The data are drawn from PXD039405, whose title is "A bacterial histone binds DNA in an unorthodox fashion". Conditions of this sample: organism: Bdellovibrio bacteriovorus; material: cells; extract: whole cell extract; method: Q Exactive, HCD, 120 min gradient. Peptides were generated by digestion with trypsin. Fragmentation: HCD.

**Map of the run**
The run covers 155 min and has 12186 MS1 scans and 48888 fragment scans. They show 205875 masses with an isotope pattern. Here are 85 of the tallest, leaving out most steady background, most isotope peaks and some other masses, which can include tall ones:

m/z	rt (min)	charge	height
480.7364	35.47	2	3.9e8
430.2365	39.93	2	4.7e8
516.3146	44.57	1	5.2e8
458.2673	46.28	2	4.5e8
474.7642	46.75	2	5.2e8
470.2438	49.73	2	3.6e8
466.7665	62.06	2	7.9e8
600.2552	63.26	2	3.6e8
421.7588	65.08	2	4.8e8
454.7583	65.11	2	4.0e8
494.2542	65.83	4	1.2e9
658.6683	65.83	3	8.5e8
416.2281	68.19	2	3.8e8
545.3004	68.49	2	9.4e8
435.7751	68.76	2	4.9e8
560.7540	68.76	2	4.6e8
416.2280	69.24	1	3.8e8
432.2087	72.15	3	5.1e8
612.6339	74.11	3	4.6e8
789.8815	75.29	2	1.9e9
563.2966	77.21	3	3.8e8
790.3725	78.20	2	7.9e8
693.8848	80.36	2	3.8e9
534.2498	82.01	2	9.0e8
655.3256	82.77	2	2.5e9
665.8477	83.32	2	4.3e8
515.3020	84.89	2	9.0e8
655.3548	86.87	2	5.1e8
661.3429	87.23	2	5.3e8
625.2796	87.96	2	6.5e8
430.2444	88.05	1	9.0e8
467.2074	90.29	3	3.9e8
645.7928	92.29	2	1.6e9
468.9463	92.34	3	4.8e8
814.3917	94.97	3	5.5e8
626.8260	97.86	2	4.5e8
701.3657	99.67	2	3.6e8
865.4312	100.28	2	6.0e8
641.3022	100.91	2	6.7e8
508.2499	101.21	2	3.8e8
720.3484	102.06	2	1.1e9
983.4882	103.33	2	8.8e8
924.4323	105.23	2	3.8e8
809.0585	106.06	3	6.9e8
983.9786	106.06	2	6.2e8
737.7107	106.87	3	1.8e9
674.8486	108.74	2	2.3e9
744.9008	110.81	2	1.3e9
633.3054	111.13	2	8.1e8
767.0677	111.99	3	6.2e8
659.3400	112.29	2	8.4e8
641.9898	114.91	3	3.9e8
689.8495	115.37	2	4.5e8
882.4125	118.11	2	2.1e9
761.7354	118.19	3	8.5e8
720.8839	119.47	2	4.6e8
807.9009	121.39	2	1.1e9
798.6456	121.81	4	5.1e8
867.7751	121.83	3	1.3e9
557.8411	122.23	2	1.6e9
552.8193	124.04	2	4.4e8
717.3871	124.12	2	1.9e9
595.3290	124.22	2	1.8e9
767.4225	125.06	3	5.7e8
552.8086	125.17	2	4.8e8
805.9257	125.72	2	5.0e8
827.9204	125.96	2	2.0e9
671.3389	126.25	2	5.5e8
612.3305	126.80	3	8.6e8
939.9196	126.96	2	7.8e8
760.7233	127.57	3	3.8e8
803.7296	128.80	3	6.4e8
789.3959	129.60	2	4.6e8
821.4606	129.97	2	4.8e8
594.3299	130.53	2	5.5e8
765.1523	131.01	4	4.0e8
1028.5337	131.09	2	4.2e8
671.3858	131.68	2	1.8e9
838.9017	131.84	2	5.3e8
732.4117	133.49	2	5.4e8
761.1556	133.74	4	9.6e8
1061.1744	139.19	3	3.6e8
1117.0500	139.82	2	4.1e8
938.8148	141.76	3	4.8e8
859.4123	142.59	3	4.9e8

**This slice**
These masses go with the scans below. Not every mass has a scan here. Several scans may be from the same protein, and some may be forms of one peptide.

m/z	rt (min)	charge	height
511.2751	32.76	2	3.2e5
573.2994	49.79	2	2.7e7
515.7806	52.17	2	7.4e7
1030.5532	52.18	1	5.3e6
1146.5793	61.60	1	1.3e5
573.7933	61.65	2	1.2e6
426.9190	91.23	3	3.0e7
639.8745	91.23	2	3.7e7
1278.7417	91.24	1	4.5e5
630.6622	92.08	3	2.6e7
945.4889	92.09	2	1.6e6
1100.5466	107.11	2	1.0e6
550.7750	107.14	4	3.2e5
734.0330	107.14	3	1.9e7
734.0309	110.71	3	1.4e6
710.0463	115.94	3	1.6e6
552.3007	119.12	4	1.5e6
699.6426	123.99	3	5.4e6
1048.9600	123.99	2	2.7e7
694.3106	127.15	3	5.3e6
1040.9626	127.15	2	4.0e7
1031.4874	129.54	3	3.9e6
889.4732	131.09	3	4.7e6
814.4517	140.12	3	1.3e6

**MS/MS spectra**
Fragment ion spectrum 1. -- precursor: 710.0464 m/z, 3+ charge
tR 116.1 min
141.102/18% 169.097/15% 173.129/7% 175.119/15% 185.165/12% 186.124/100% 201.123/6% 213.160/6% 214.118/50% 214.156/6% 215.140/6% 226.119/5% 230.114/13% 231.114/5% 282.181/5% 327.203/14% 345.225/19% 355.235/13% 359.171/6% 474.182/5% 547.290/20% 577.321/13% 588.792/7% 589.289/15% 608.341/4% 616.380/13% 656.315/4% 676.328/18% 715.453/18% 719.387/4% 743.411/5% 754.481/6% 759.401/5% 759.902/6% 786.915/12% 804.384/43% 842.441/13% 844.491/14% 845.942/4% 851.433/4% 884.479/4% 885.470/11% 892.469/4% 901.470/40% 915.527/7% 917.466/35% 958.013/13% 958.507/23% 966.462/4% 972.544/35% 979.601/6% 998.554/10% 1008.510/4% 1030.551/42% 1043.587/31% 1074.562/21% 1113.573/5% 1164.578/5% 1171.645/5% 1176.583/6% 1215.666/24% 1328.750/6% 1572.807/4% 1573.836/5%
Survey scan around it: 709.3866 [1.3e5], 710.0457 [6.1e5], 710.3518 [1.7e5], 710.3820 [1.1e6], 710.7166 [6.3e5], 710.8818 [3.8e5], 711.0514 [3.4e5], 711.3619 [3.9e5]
Peptide matches:
1) NVITQDELK(+57.02)LIQESDAVR (very likely, 90%)
Protein: Acyl-coenzyme A dehydrogenase (Bd2174, Q6ML47)
Peak assignments: 175.119 [y_1] | 185.165 [int VI-CO] | 186.124 [a_2] | 213.160 [int VI] | 214.118 [b_2] | 215.140 [int IT] | 230.114 [int TQ] | 327.203 [b_3] | 345.225 [y_3] | 355.235 [int LIQ] | 474.182 [int TQDE] | 547.290 [y_5] | 608.341 [y_10++] | 676.328 [y_6] | 786.915 [y_13++] | 804.384 [y_7] | 842.441 [y_14-NH3++] | 892.469 [b_15++] | 901.470 [y_15++] | 917.466 [y_8] | 958.013 [y_16++] | 958.507 [y_16++ isotope] | 1030.551 [y_9] | 1215.666 [y_10] | 1328.750 [y_11] | 1572.807 [y_13]

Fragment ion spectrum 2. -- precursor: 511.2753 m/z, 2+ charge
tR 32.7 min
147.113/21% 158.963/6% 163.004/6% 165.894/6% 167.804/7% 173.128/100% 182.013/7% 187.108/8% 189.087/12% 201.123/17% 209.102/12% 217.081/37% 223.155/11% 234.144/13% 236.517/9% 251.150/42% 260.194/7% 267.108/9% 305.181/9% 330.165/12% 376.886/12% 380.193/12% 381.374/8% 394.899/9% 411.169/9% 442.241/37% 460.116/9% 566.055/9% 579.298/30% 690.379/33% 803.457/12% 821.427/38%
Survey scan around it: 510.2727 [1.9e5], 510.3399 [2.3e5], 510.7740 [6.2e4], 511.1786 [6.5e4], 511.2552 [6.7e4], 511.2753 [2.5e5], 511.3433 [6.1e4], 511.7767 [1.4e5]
Peptide matches:
1) SLELHHASK (near certain, 99%)
Protein: Methanol dehydrogenase regulatory protein (moxR, Q6MGN9)
Peak assignments: 147.113 [y_1] | 173.128 [a_2] | 201.123 [b_2] | 209.102 [int HA] | 223.155 [int LH-CO] | 234.144 [y_2] | 251.150 [int LH] | 305.181 [y_3] | 330.165 [b_3] | 380.193 [int ELH] | 442.241 [y_4] | 579.298 [y_5] | 821.427 [y_7]

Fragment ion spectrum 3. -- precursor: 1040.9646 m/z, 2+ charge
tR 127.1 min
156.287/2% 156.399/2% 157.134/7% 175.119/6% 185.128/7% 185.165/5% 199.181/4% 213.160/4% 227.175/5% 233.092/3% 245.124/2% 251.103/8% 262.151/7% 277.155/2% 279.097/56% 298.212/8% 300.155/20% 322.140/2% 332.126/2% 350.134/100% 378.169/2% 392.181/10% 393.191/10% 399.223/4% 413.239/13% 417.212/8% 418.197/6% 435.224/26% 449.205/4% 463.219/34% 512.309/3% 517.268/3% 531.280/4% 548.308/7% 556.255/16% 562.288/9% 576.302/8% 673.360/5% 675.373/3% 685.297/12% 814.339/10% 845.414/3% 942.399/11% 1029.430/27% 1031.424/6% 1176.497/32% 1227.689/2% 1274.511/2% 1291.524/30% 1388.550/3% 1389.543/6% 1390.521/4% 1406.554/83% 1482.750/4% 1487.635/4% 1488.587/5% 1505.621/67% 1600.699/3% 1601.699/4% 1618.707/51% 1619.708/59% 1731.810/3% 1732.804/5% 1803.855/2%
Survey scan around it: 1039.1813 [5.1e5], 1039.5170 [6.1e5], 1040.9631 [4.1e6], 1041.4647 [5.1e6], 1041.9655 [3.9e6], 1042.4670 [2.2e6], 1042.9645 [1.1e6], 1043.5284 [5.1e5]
Peptide matches:
1) YDAILVDDFSQEEYMSR (near certain, 99%)
Protein: Acyl-coenzyme A dehydrogenase (Bd2174, Q6ML47)
Peak assignments: 157.134 [int AI-CO] | 175.119 [y_1] | 185.128 [int AI] | 185.165 [int LV-CO] | 199.181 [int IL-CO] | 213.160 [int LV] | 227.175 [int IL] | 245.124 [y_2-NH3] | 251.103 [a_2] | 262.151 [y_2] | 279.097 [b_2] | 298.212 [int AIL] | 300.155 [int DAI] | 322.140 [a_3] | 332.126 [b_3-H2O] | 350.134 [b_3] | 393.191 [y_3] | 413.239 [int DAIL] | 435.224 [a_4] | 463.219 [b_4] | 548.308 [a_5] | 556.255 [y_4] | 576.302 [b_5] | 675.373 [b_6] | 685.297 [y_5] | 814.339 [y_6] | 942.399 [y_7] | 1029.430 [y_8] | 1176.497 [y_9] | 1291.524 [y_10] | 1388.550 [y_11-H2O] | 1389.543 [y_11-H2O isotope] | 1406.554 [y_11] | 1488.587 [y_12-NH3] | 1505.621 [y_12] | 1600.699 [y_13-H2O] | 1601.699 [y_13-H2O isotope] | 1618.707 [y_13] | 1619.708 [y_13 isotope]

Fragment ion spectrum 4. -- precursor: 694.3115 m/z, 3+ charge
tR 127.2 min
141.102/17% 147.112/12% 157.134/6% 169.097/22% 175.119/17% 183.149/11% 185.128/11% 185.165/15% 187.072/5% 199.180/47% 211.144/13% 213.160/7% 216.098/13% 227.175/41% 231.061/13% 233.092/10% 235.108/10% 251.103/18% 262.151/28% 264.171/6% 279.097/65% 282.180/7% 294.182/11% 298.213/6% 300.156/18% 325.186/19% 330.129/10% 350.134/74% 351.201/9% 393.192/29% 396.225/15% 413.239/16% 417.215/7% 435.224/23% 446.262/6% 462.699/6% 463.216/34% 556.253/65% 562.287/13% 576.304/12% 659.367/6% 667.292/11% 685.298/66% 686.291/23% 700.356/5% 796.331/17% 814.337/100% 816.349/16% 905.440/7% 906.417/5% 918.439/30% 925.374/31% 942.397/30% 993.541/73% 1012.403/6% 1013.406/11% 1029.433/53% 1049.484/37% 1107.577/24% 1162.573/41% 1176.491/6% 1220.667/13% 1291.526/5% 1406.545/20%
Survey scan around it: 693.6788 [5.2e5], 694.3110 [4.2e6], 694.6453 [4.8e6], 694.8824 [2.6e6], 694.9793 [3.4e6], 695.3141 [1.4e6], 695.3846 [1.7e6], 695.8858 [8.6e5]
Same neutral mass as scan 3, in a different charge state and at about the same time. Shared peaks include scan 3's y_4, y_5, y_6, y_7, y_8, y_9, y_10 and y_11.
Peptide matches:
1) YDAILVDDFSQEEYMSR (near certain, 99%)
Protein: Acyl-coenzyme A dehydrogenase (Bd2174, Q6ML47)
Peak assignments: 157.134 [int AI-CO] | 175.119 [y_1] | 185.128 [int AI] | 185.165 [int LV-CO] | 187.072 [int DA] | 213.160 [int LV] | 216.098 [int SQ] | 231.061 [int DD] | 235.108 [int FS] | 251.103 [a_2] | 262.151 [y_2] | 279.097 [b_2] | 298.213 [int AIL] | 300.156 [int DAI] | 330.129 [int VDD] | 350.134 [b_3] | 393.192 [y_3] | 413.239 [int DAIL] | 435.224 [a_4] | 462.699 [y_7-H2O++] | 463.216 [b_4] | 556.253 [y_4] | 576.304 [b_5] | 667.292 [y_5-H2O] | 685.298 [y_5] | 796.331 [y_6-H2O] | 814.337 [y_6] | 925.374 [y_7-NH3] | 942.397 [y_7] | 1012.403 [y_8-NH3] | 1029.433 [y_8] | 1176.491 [y_9] | 1291.526 [y_10] | 1406.545 [y_11]
Apparently also in the isolation window: ILLMDDEIDALK (2+, m/z 694.87): 147.112 [y_1] | 227.175 [b_2] | 446.262 [y_4] | 918.439 [y_8] | 1049.484 [y_9] | 1162.573 [y_10]

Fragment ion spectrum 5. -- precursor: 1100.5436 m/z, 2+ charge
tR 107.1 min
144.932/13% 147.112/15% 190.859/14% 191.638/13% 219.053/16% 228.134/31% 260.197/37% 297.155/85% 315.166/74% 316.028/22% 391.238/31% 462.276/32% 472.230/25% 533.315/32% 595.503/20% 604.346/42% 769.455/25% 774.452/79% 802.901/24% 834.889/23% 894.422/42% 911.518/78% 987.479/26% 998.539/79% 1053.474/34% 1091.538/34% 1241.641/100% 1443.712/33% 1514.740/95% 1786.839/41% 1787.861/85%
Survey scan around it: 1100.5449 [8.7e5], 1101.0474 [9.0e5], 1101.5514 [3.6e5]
Peptide matches:
1) INSVGSQASDGWSHGIAAAMLK (near certain, 99%)
Protein: Acyl-coenzyme A dehydrogenase (Bd2174, Q6ML47)
Peak assignments: 147.112 [y_1] | 228.134 [b_2] | 260.197 [y_2] | 297.155 [b_3-H2O] | 315.166 [b_3] | 391.238 [y_3] | 462.276 [y_4] | 533.315 [y_5] | 604.346 [y_6] | 774.452 [y_8] | 911.518 [y_9] | 998.539 [y_10] | 1091.538 [precursor-H2O++] | 1241.641 [y_12] | 1443.712 [y_14] | 1514.740 [y_15] | 1786.839 [y_18]

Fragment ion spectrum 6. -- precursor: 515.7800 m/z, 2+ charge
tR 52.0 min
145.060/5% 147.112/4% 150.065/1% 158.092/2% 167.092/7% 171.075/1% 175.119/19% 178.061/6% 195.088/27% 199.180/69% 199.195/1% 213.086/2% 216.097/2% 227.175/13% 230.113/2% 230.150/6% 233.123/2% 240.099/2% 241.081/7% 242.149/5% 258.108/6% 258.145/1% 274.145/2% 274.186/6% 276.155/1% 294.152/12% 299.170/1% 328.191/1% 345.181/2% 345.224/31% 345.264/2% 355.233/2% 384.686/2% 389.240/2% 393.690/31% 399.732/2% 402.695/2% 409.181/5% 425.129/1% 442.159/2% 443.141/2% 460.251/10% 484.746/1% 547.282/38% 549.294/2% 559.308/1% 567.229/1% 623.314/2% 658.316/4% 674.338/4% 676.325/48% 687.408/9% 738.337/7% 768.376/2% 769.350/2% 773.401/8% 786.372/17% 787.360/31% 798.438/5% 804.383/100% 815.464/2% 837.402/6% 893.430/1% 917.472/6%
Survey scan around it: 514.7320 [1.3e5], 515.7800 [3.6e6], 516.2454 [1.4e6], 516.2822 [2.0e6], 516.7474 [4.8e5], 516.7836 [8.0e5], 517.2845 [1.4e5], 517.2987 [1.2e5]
Compared with scan 1, this peptide measures about 1097.57 Da lighter. Recurring here: scan 1's y_1, y_3, y_5, y_6, y_7 and y_8.
Peptide matches:
1) LIQESDAVR (near certain, 99%)
Protein: Acyl-coenzyme A dehydrogenase (Bd2174, Q6ML47)
Peak assignments: 158.092 [y_1-NH3] | 175.119 [y_1] | 199.180 [a_2] | 227.175 [b_2] | 230.113 [int QE-CO] | 240.099 [int QE-H2O] | 242.149 [int IQ] | 258.108 [int QE] | 274.145 [y_5++] | 274.186 [y_2] | 345.224 [y_3] | 355.233 [b_3] | 393.690 [y_7-H2O++] | 402.695 [y_7++] | 460.251 [y_4] | 547.282 [y_5] | 658.316 [y_6-H2O] | 676.325 [y_6] | 786.372 [y_7-H2O] | 787.360 [y_7-NH3] | 804.383 [y_7] | 917.472 [y_8]

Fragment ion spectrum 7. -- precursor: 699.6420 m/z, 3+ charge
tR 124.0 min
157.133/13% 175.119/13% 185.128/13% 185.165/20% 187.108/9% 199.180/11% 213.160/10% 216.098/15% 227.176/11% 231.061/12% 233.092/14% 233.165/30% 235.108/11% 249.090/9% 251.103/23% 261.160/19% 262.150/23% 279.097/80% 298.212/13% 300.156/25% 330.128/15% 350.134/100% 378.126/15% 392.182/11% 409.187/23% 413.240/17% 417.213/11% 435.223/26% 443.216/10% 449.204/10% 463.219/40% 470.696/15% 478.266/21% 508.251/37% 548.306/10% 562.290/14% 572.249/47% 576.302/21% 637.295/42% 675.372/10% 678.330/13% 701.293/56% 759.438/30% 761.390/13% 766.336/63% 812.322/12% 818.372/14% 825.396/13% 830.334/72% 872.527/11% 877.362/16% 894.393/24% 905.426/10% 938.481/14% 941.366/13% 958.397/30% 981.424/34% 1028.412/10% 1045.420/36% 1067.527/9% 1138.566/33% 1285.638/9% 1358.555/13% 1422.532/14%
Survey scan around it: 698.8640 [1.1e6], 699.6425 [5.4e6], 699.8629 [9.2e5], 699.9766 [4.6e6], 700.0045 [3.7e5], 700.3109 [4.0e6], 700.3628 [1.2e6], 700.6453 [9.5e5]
Relative to scan 3, this peptide measures about 15.99 Da heavier. The peaks in common include scan 3's b_2, b_3, b_4, b_5, b_6, y_1 and y_2. Shifted by that mass: that scan's y_3 to 409.187, y_4 to 572.249, y_5 to 701.293, y_6 to 830.334, y_7 to 958.397.
Peptide matches:
1) YDAILVDDFSQEEYM(+15.99)SR (near certain, 99%)
Protein: Acyl-coenzyme A dehydrogenase (Bd2174, Q6ML47)
Peak assignments: 157.133 [int AI-CO] | 175.119 [y_1] | 185.128 [int AI] | 185.165 [int LV-CO] | 199.180 [int IL-CO] | 213.160 [int LV] | 216.098 [int SQ] | 227.176 [int IL] | 231.061 [int DD] | 235.108 [int FS] | 251.103 [a_2] | 262.150 [y_2] | 279.097 [b_2] | 298.212 [int AIL] | 300.156 [int DAI] | 330.128 [int VDD] | 350.134 [b_3] | 378.126 [int DDF] | 409.187 [y_3] | 413.240 [int DAIL] | 435.223 [a_4] | 443.216 [int LVDD] | 463.219 [b_4] | 470.696 [y_7-H2O++] | 508.251 [y_4-CH4SO] | 548.306 [a_5] | 572.249 [y_4] | 576.302 [b_5] | 637.295 [y_5-CH4SO] | 675.372 [b_6] | 701.293 [y_5] | 766.336 [y_6-CH4SO] | 812.322 [y_6-H2O] | 830.334 [y_6] | 894.393 [y_7-CH4SO] | 905.426 [b_8] | 941.366 [y_7-NH3] | 958.397 [y_7] | 981.424 [y_8-CH4SO] | 1045.420 [y_8] | 1358.555 [y_11-CH4SO]

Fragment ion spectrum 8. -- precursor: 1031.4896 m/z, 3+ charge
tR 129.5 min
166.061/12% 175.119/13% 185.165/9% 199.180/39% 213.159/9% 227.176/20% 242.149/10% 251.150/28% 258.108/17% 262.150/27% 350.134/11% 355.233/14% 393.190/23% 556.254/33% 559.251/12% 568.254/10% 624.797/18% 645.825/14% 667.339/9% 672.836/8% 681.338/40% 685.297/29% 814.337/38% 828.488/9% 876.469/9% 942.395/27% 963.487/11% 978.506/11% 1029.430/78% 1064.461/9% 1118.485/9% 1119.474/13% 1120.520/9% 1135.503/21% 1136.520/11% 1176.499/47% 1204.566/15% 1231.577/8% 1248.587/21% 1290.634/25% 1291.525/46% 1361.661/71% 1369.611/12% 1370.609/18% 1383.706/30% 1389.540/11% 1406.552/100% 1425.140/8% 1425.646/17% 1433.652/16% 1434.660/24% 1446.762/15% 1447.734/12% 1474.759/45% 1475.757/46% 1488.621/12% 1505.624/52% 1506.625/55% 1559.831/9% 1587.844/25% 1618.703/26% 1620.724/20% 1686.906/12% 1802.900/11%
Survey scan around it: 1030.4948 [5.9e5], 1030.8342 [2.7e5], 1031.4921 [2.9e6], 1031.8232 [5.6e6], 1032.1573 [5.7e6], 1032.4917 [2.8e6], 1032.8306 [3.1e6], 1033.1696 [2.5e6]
Against scan 3, the neutral mass is about 1011.53 Da heavier. Recurring here: scan 3's y_6, y_7, y_8, y_9, y_10, y_11, y_12 and y_13. Moved by the same mass: that scan's b_2 to 1290.634 (b_11 here), b_3 to 1361.661 (b_12 here), b_4 to 1474.759 (b_13 here), b_5 to 1587.844 (b_14 here), b_6 to 1686.906 (b_15 here).
Peptide matches:
1) LIQESDAVRYDAILVDDFSQEEYMSR (near certain, 99%)
Protein: Acyl-coenzyme A dehydrogenase (Bd2174, Q6ML47)
Peak assignments: 175.119 [y_1] | 185.165 [int LV-CO] | 199.180 [a_2] | 213.159 [int LV] | 227.176 [b_2] | 242.149 [int IQ] | 258.108 [int QE] | 262.150 [y_2] | 350.134 [int YDA] | 355.233 [b_3] | 393.190 [y_3] | 556.254 [y_4] | 645.825 [b_11++] | 681.338 [b_12++] | 685.297 [y_5] | 814.337 [y_6] | 942.395 [y_7] | 1029.430 [y_8] | 1176.499 [y_9] | 1204.566 [b_21++] | 1290.634 [b_11] | 1291.525 [y_10] | 1361.661 [b_12] | 1369.611 [y_23++] | 1389.540 [y_11-NH3] | 1406.552 [y_11] | 1425.140 [y_24-NH3++] | 1425.646 [y_24-NH3++ isotope] | 1433.652 [y_24++] | 1446.762 [a_13] | 1474.759 [b_13] | 1475.757 [b_13 isotope] | 1505.624 [y_12] | 1506.625 [y_12 isotope] | 1587.844 [b_14] | 1618.703 [y_13] | 1686.906 [b_15]

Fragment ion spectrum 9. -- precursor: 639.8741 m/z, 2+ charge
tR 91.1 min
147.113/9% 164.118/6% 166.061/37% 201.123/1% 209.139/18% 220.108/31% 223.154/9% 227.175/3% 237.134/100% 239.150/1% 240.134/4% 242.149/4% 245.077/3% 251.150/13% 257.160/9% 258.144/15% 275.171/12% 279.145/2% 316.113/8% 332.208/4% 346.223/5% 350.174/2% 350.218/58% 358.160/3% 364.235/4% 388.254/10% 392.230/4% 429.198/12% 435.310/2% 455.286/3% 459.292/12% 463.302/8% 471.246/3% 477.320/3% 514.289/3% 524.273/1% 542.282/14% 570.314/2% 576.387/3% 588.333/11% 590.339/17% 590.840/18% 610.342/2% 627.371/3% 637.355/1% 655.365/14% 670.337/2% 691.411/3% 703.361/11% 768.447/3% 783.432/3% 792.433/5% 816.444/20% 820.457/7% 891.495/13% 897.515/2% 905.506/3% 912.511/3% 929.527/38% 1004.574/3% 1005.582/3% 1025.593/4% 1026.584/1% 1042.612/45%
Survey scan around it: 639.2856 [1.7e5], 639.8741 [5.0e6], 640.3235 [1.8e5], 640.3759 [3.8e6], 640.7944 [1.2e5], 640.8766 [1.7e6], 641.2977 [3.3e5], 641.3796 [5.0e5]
Peptide matches:
1) VHLLLDEALQK (near certain, 99%)
Protein: Acyl-coenzyme A dehydrogenase (Bd2174, Q6ML47)
Peak assignments: 147.113 [y_1] | 209.139 [a_2] | 223.154 [int HL-CO] | 227.175 [int LL] | 237.134 [b_2] | 242.149 [int LQ] | 245.077 [int DE] | 251.150 [int HL] | 257.160 [y_2-H2O] | 258.144 [y_2-NH3] | 275.171 [y_2] | 316.113 [int DEA] | 332.208 [b_3-H2O] | 350.218 [b_3] | 358.160 [int LDE] | 364.235 [int HLL] | 388.254 [y_3] | 429.198 [int LDEA] | 435.310 [a_4] | 455.286 [int LLLD] | 459.292 [y_4] | 463.302 [b_4] | 471.246 [int LLDE] | 477.320 [int HLLL] | 576.387 [b_5] | 588.333 [y_5] | 590.339 [y_10++] | 590.840 [y_10++ isotope] | 691.411 [b_6] | 703.361 [y_6] | 816.444 [y_7] | 820.457 [b_7] | 891.495 [b_8] | 929.527 [y_8] | 1004.574 [b_9] | 1005.582 [b_9 isotope] | 1025.593 [y_9-NH3] | 1042.612 [y_9]

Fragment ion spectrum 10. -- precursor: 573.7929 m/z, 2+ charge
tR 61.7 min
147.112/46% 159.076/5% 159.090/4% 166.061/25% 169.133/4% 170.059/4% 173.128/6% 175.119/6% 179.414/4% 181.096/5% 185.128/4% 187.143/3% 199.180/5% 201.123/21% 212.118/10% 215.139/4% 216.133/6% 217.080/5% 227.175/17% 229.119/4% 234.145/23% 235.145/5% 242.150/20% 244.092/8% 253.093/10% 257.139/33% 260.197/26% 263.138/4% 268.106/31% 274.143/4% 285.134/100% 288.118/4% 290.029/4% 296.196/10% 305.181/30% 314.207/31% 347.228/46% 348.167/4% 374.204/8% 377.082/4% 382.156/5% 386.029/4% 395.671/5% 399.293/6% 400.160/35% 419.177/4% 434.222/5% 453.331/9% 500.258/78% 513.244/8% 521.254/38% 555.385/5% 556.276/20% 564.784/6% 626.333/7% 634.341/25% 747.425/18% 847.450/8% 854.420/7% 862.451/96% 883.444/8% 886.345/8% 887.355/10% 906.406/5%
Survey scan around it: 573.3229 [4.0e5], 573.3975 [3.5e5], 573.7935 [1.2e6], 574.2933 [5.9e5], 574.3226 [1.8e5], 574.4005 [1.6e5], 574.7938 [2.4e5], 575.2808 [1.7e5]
Peptide matches:
1) FHDLISEASK (near certain, 99%)
Protein: Methanol dehydrogenase regulatory protein (moxR, Q6MGN9)
Peak assignments: 147.112 [y_1] | 159.076 [int AS] | 173.128 [int IS-CO] | 199.180 [int LI-CO] | 201.123 [int IS] | 216.133 [y_2-H2O] | 217.080 [int SE] | 227.175 [int LI] | 229.119 [int DL] | 234.145 [y_2] | 253.093 [int HD] | 257.139 [a_2] | 285.134 [b_2] | 288.118 [int SEA] | 296.196 [int LIS-H2O] | 305.181 [y_3] | 314.207 [int LIS] | 400.160 [b_3] | 434.222 [y_4] | 500.258 [y_9++] | 513.244 [b_4] | 521.254 [y_5] | 564.784 [precursor-H2O++] | 626.333 [b_5] | 634.341 [y_6] | 747.425 [y_7] | 862.451 [y_8]

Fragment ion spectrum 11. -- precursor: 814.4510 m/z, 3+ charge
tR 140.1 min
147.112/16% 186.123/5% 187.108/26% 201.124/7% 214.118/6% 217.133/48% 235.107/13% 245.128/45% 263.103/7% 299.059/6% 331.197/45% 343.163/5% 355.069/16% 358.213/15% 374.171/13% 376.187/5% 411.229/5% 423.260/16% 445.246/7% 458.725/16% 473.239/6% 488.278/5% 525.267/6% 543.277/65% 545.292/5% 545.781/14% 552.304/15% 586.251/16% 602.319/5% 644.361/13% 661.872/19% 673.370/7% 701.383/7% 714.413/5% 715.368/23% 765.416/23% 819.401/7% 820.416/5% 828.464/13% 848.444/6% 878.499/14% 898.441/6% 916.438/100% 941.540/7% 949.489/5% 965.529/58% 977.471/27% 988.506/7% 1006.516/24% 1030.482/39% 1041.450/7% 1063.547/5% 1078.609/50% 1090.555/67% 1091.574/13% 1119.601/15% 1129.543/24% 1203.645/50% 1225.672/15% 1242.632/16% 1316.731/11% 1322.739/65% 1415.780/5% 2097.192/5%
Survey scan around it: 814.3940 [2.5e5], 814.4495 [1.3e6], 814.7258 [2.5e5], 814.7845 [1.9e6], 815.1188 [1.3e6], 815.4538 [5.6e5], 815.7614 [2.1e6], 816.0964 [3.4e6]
Peptide matches: none found

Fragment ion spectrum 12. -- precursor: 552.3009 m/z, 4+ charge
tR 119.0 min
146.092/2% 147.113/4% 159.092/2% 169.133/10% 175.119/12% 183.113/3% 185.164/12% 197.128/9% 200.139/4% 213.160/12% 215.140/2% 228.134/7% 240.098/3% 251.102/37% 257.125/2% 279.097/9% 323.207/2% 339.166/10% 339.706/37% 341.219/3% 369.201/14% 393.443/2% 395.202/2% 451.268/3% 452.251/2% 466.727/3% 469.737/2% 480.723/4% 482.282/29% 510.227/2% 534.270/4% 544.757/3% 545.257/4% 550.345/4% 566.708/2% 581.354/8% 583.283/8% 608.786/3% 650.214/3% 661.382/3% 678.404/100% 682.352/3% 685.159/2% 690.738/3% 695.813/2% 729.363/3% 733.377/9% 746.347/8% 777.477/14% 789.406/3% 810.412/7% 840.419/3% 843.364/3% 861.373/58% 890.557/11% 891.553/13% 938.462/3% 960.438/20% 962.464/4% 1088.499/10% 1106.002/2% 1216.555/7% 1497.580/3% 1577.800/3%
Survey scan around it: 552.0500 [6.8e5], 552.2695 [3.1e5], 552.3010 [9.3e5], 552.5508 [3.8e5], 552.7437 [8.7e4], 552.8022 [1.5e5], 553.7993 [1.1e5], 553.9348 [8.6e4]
Peptide matches:
1) DYVRPDDVQQVLVPVLGHR as its M+1 isotope (near certain, 99%)
Protein: Methanol dehydrogenase regulatory protein (moxR, Q6MGN9)
Peak assignments: 169.133 [int VP-CO] | 175.119 [y_1] | 185.164 [int VL-CO] | 197.128 [int VP] | 200.139 [int VQ-CO] | 213.160 [int VL] | 228.134 [int VQ] | 251.102 [a_2] | 257.125 [int QQ] | 279.097 [b_2] | 339.706 [y_6++] | 341.219 [int QVL] | 369.201 [y_3] | 480.723 [b_8++] | 482.282 [y_4] | 534.270 [b_4] | 544.757 [b_9++] | 545.257 [b_9++ isotope] | 581.354 [y_5] | 608.786 [b_10++] | 661.382 [y_6-NH3] | 678.404 [y_6] | 746.347 [b_6] | 777.477 [y_7] | 843.364 [b_7-H2O] | 861.373 [b_7] | 890.557 [y_8] | 891.553 [y_8 isotope] | 960.438 [b_8] | 1088.499 [b_9] | 1216.555 [b_10]

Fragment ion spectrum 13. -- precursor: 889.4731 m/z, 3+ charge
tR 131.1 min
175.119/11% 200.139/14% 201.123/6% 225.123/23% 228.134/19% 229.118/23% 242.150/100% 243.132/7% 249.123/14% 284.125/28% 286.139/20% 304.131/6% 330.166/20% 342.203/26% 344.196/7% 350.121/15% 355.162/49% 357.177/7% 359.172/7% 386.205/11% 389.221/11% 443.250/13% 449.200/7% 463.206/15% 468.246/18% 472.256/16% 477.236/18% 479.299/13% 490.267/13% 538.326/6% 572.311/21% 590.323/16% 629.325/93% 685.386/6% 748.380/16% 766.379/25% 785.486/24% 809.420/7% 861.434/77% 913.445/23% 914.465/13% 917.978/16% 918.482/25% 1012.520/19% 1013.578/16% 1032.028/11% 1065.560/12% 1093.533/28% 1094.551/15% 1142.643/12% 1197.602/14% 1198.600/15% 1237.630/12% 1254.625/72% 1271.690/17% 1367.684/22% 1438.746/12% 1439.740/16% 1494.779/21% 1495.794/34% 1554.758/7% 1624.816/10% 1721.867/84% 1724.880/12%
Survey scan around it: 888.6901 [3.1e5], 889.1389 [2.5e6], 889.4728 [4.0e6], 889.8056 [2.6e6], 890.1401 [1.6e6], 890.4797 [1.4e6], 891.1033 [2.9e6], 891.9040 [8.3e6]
Peptide matches:
1) IQFTIDLLPADAIGGQVFHPQEQK as its M+1 isotope (near certain, 99%)
Protein: Methanol dehydrogenase regulatory protein (moxR, Q6MGN9)
Peak assignments: 200.139 [int QV-CO] | 201.123 [int ID-CO] | 225.123 [b_2-NH3] | 228.134 [int QV] | 229.118 [int ID] | 242.150 [b_2] | 249.123 [int FT] | 284.125 [int PAD] | 330.166 [int TID] | 342.203 [int IDL] | 355.162 [int PQE] | 357.177 [int DAIG] | 386.205 [y_3-H2O] | 389.221 [b_3] | 443.250 [int TIDL] | 468.246 [int PADAI] | 472.256 [b_4-H2O] | 477.236 [int FTID] | 490.267 [b_4] | 629.325 [y_5] | 748.380 [y_6-H2O] | 766.379 [y_6] | 861.434 [y_16++] | 913.445 [y_7] | 917.978 [y_17++] | 918.482 [y_17++ isotope] | 1012.520 [y_8] | 1032.028 [y_19++] | 1197.602 [y_10] | 1198.600 [y_10 isotope] | 1254.625 [y_11] | 1438.746 [y_13] | 1439.740 [y_13 isotope] | 1624.816 [y_15] | 1721.867 [y_16]

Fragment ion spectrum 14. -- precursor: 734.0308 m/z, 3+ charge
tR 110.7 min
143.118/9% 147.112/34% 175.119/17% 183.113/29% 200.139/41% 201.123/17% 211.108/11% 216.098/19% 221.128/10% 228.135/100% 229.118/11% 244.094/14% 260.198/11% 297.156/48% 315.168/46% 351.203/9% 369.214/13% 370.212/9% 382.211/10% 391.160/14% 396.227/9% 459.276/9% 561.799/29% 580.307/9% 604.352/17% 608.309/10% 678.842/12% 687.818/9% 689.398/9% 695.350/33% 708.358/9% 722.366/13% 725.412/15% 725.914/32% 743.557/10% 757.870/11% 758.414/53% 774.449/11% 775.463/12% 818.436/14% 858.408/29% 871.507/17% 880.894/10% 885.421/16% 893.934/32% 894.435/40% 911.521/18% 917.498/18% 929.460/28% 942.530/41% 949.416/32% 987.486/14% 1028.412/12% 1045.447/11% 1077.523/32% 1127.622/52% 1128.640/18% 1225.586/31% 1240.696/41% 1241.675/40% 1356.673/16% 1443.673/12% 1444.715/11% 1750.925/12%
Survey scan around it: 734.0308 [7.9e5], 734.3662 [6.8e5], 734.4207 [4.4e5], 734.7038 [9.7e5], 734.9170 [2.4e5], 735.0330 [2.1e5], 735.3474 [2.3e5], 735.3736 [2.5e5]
Same neutral mass as scan 5, at another charge, but 4 min later. Shared peaks include scan 5's b_2, b_3, y_1, y_2, y_6, y_8 and y_9.
Peptide matches:
1) INSVGSQASDGWSHGIAAAMLK (near certain, 99%)
Protein: Acyl-coenzyme A dehydrogenase (Bd2174, Q6ML47)
Peak assignments: 147.112 [y_1] | 200.139 [a_2] | 211.108 [b_2-NH3] | 228.135 [b_2] | 260.198 [y_2] | 297.156 [b_3-H2O] | 315.168 [b_3] | 396.227 [b_4-H2O] | 604.352 [y_6] | 678.842 [y_13++] | 722.366 [y_14++] | 757.870 [y_15++] | 774.449 [y_8] | 885.421 [y_18-NH3++] | 893.934 [y_18++] | 894.435 [y_18++ isotope] | 911.521 [y_9] | 1356.673 [y_13]

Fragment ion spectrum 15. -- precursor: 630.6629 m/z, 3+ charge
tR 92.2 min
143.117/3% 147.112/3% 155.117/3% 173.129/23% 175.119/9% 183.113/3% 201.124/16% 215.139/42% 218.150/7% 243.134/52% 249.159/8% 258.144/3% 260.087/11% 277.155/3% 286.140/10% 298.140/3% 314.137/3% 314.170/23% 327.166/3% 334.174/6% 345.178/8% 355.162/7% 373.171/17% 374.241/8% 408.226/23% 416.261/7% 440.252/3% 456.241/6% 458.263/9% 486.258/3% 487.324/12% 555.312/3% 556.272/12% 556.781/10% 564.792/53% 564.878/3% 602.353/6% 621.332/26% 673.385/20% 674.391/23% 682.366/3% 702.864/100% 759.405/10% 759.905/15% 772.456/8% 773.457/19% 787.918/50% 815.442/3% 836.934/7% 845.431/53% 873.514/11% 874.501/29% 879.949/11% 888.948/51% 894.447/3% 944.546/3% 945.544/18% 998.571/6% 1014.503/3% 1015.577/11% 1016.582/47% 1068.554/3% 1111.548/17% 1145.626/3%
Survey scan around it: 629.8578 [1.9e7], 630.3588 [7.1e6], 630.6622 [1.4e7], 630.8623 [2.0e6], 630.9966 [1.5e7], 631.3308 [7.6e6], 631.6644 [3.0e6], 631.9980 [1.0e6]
Peptide matches:
1) LSDGIYLPTDRNEAIGR (near certain, 99%)
Protein: Acyl-coenzyme A dehydrogenase (Bd2174, Q6ML47)
Peak assignments: 173.129 [a_2] | 175.119 [y_1] | 183.113 [b_2-H2O] | 201.124 [b_2] | 249.159 [int IY-CO] | 260.087 [int SDG] | 277.155 [int IY] | 286.140 [int DGI] | 298.140 [b_3-H2O] | 314.137 [int PTD] | 334.174 [int GIY] | 345.178 [a_4] | 355.162 [b_4-H2O] | 373.171 [b_4] | 408.226 [y_7++] | 416.261 [y_4] | 458.263 [a_5] | 486.258 [b_5] | 556.272 [y_10-NH3++] | 564.792 [y_10++] | 621.332 [y_11++] | 702.864 [y_12++] | 759.405 [y_13++] | 759.905 [y_13++ isotope] | 787.918 [y_14++] | 815.442 [y_7] | 845.431 [y_15++] | 879.949 [y_16-H2O++] | 888.948 [y_16++] | 1014.503 [y_9-NH3] | 1111.548 [y_10-NH3]
Apparently also in the isolation window: LEAATVADLGVAK (2+, m/z 629.36): 147.112 [y_1] | 218.150 [y_2] | 243.134 [b_2] | 314.170 [b_3] | 374.241 [y_4] | 487.324 [y_5] | 602.353 [y_6] | 673.385 [y_7] | 772.456 [y_8] | 944.546 [y_10] | 1015.577 [y_11]

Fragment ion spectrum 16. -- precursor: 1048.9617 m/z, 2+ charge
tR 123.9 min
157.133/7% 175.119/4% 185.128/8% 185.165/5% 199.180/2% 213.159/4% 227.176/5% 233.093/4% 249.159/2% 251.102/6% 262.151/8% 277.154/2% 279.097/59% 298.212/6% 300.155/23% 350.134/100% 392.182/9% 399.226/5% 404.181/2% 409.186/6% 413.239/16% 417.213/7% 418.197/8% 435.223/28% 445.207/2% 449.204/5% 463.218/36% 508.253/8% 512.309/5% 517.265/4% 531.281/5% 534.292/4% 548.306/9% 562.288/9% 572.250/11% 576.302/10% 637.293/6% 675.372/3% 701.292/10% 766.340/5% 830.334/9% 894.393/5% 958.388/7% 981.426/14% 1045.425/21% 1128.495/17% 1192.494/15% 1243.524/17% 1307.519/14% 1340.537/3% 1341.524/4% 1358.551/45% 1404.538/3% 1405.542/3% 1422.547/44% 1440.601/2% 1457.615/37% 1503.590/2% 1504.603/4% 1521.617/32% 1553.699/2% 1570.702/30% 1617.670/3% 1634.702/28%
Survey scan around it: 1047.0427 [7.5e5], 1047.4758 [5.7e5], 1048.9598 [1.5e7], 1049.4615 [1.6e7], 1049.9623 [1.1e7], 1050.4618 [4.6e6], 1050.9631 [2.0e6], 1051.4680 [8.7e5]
The same neutral mass as scan 7, in a different charge state and at about the same time. The peaks in common include scan 7's y_1, y_2, y_3, y_4, y_5, y_6, y_7 and y_8.
Peptide matches:
1) YDAILVDDFSQEEYM(+15.99)SR (near certain, 99%)
Protein: Acyl-coenzyme A dehydrogenase (Bd2174, Q6ML47)
Peak assignments: 157.133 [int AI-CO] | 175.119 [y_1] | 185.128 [int AI] | 185.165 [int LV-CO] | 199.180 [int IL-CO] | 213.159 [int LV] | 227.176 [int IL] | 251.102 [a_2] | 262.151 [y_2] | 279.097 [b_2] | 298.212 [int AIL] | 300.155 [int DAI] | 350.134 [b_3] | 409.186 [y_3] | 413.239 [int DAIL] | 435.223 [a_4] | 445.207 [b_4-H2O] | 463.218 [b_4] | 508.253 [y_4-CH4SO] | 548.306 [a_5] | 572.250 [y_4] | 576.302 [b_5] | 637.293 [y_5-CH4SO] | 675.372 [b_6] | 701.292 [y_5] | 766.340 [y_6-CH4SO] | 830.334 [y_6] | 894.393 [y_7-CH4SO] | 958.388 [y_7] | 981.426 [y_8-CH4SO] | 1045.425 [y_8] | 1128.495 [y_9-CH4SO] | 1192.494 [y_9] | 1243.524 [y_10-CH4SO] | 1307.519 [y_10] | 1358.551 [y_11-CH4SO] | 1404.538 [y_11-H2O] | 1405.542 [y_11-H2O isotope] | 1422.547 [y_11] | 1457.615 [y_12-CH4SO] | 1521.617 [y_12] | 1570.702 [y_13-CH4SO] | 1617.670 [y_13-NH3] | 1634.702 [y_13]

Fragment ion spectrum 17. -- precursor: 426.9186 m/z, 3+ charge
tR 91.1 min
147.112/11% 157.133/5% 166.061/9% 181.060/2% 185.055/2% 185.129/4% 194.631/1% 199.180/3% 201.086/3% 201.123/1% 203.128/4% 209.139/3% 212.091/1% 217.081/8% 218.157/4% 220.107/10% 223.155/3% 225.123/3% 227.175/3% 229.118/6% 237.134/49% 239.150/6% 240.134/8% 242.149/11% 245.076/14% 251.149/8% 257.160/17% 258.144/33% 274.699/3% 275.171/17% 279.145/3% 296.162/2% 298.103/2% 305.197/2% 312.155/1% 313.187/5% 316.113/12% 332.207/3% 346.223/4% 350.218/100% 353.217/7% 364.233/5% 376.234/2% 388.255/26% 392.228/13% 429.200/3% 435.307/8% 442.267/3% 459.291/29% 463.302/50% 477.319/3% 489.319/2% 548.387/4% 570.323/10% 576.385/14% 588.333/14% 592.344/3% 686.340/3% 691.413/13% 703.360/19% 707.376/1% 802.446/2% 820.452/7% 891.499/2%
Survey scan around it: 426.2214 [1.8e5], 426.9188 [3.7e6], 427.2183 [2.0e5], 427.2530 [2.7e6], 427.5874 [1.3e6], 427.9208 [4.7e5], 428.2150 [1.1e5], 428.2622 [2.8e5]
The same neutral mass as scan 9, in a different charge state and at about the same time. Shared peaks include scan 9's b_7, b_8, y_1, y_2, y_3, y_4, y_5 and y_6.
Peptide matches:
1) VHLLLDEALQK (near certain, 99%)
Protein: Acyl-coenzyme A dehydrogenase (Bd2174, Q6ML47)
Peak assignments: 147.112 [y_1] | 157.133 [int AL-CO] | 185.129 [int AL] | 194.631 [y_3++] | 199.180 [int LL-CO] | 201.086 [int EA] | 201.123 [int LD-CO] | 209.139 [a_2] | 217.081 [int DE-CO] | 223.155 [int HL-CO] | 227.175 [int LL] | 229.118 [int LD] | 237.134 [b_2] | 242.149 [int LQ] | 245.076 [int DE] | 251.149 [int HL] | 257.160 [y_2-H2O] | 258.144 [y_2-NH3] | 275.171 [y_2] | 298.103 [int DEA-H2O] | 313.187 [int ALQ] | 316.113 [int DEA] | 332.207 [b_3-H2O] | 350.218 [b_3] | 364.233 [int HLL] | 388.255 [y_3] | 429.200 [int LDEA] | 435.307 [a_4] | 442.267 [y_4-NH3] | 459.291 [y_4] | 463.302 [b_4] | 477.319 [int HLLL] | 548.387 [a_5] | 570.323 [y_5-H2O] | 576.385 [b_5] | 588.333 [y_5] | 686.340 [y_6-NH3] | 691.413 [b_6] | 703.360 [y_6] | 802.446 [b_7-H2O] | 820.452 [b_7] | 891.499 [b_8]

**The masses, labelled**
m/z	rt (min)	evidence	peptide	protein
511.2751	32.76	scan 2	SLELHHASK	moxR
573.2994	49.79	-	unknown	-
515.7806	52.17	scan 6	LIQESDAVR	Acyl-coenzyme A dehydrogenase (Q6ML47)
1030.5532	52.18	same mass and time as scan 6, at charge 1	LIQESDAVR	Acyl-coenzyme A dehydrogenase (Q6ML47)
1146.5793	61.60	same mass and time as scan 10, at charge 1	FHDLISEASK	moxR
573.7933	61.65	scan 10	FHDLISEASK	moxR
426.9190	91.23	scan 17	VHLLLDEALQK	Acyl-coenzyme A dehydrogenase (Q6ML47)
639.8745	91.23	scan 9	VHLLLDEALQK	Acyl-coenzyme A dehydrogenase (Q6ML47)
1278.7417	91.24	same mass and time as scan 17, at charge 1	VHLLLDEALQK	Acyl-coenzyme A dehydrogenase (Q6ML47)
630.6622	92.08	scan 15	LSDGIYLPTDRNEAIGR	Acyl-coenzyme A dehydrogenase (Q6ML47)
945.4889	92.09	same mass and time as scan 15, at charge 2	LSDGIYLPTDRNEAIGR	Acyl-coenzyme A dehydrogenase (Q6ML47)
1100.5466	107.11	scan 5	INSVGSQASDGWSHGIAAAMLK	Acyl-coenzyme A dehydrogenase (Q6ML47)
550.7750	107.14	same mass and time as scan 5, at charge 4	INSVGSQASDGWSHGIAAAMLK	Acyl-coenzyme A dehydrogenase (Q6ML47)
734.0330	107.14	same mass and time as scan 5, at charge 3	INSVGSQASDGWSHGIAAAMLK	Acyl-coenzyme A dehydrogenase (Q6ML47)
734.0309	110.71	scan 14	INSVGSQASDGWSHGIAAAMLK	Acyl-coenzyme A dehydrogenase (Q6ML47)
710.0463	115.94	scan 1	NVITQDELK(+57.02)LIQESDAVR	Acyl-coenzyme A dehydrogenase (Q6ML47)
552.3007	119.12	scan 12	DYVRPDDVQQVLVPVLGHR as its M+1 isotope	moxR
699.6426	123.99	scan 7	YDAILVDDFSQEEYM(+15.99)SR	Acyl-coenzyme A dehydrogenase (Q6ML47)
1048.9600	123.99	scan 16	YDAILVDDFSQEEYM(+15.99)SR	Acyl-coenzyme A dehydrogenase (Q6ML47)
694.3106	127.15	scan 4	YDAILVDDFSQEEYMSR	Acyl-coenzyme A dehydrogenase (Q6ML47)
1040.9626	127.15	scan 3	YDAILVDDFSQEEYMSR	Acyl-coenzyme A dehydrogenase (Q6ML47)
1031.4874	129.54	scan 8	LIQESDAVRYDAILVDDFSQEEYMSR	Acyl-coenzyme A dehydrogenase (Q6ML47)
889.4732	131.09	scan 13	IQFTIDLLPADAIGGQVFHPQEQK as its M+1 isotope	moxR
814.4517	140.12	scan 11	unknown	-

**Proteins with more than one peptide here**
- Scans 1, 3, 4, 5, 6, 7, 8, 9, 14, 15, 16 and 17: 7 peptides of Acyl-coenzyme A dehydrogenase (Bd2174, Q6ML47). These scans cover residues 692-713, 721-737 and 769-814 of its 816 residues.
- Scans 2, 10, 12 and 13: 4 peptides of Methanol dehydrogenase regulatory protein (moxR, Q6MGN9). These scans cover residues 29-38, 88-111, 190-198 and 285-303 of its 328 residues.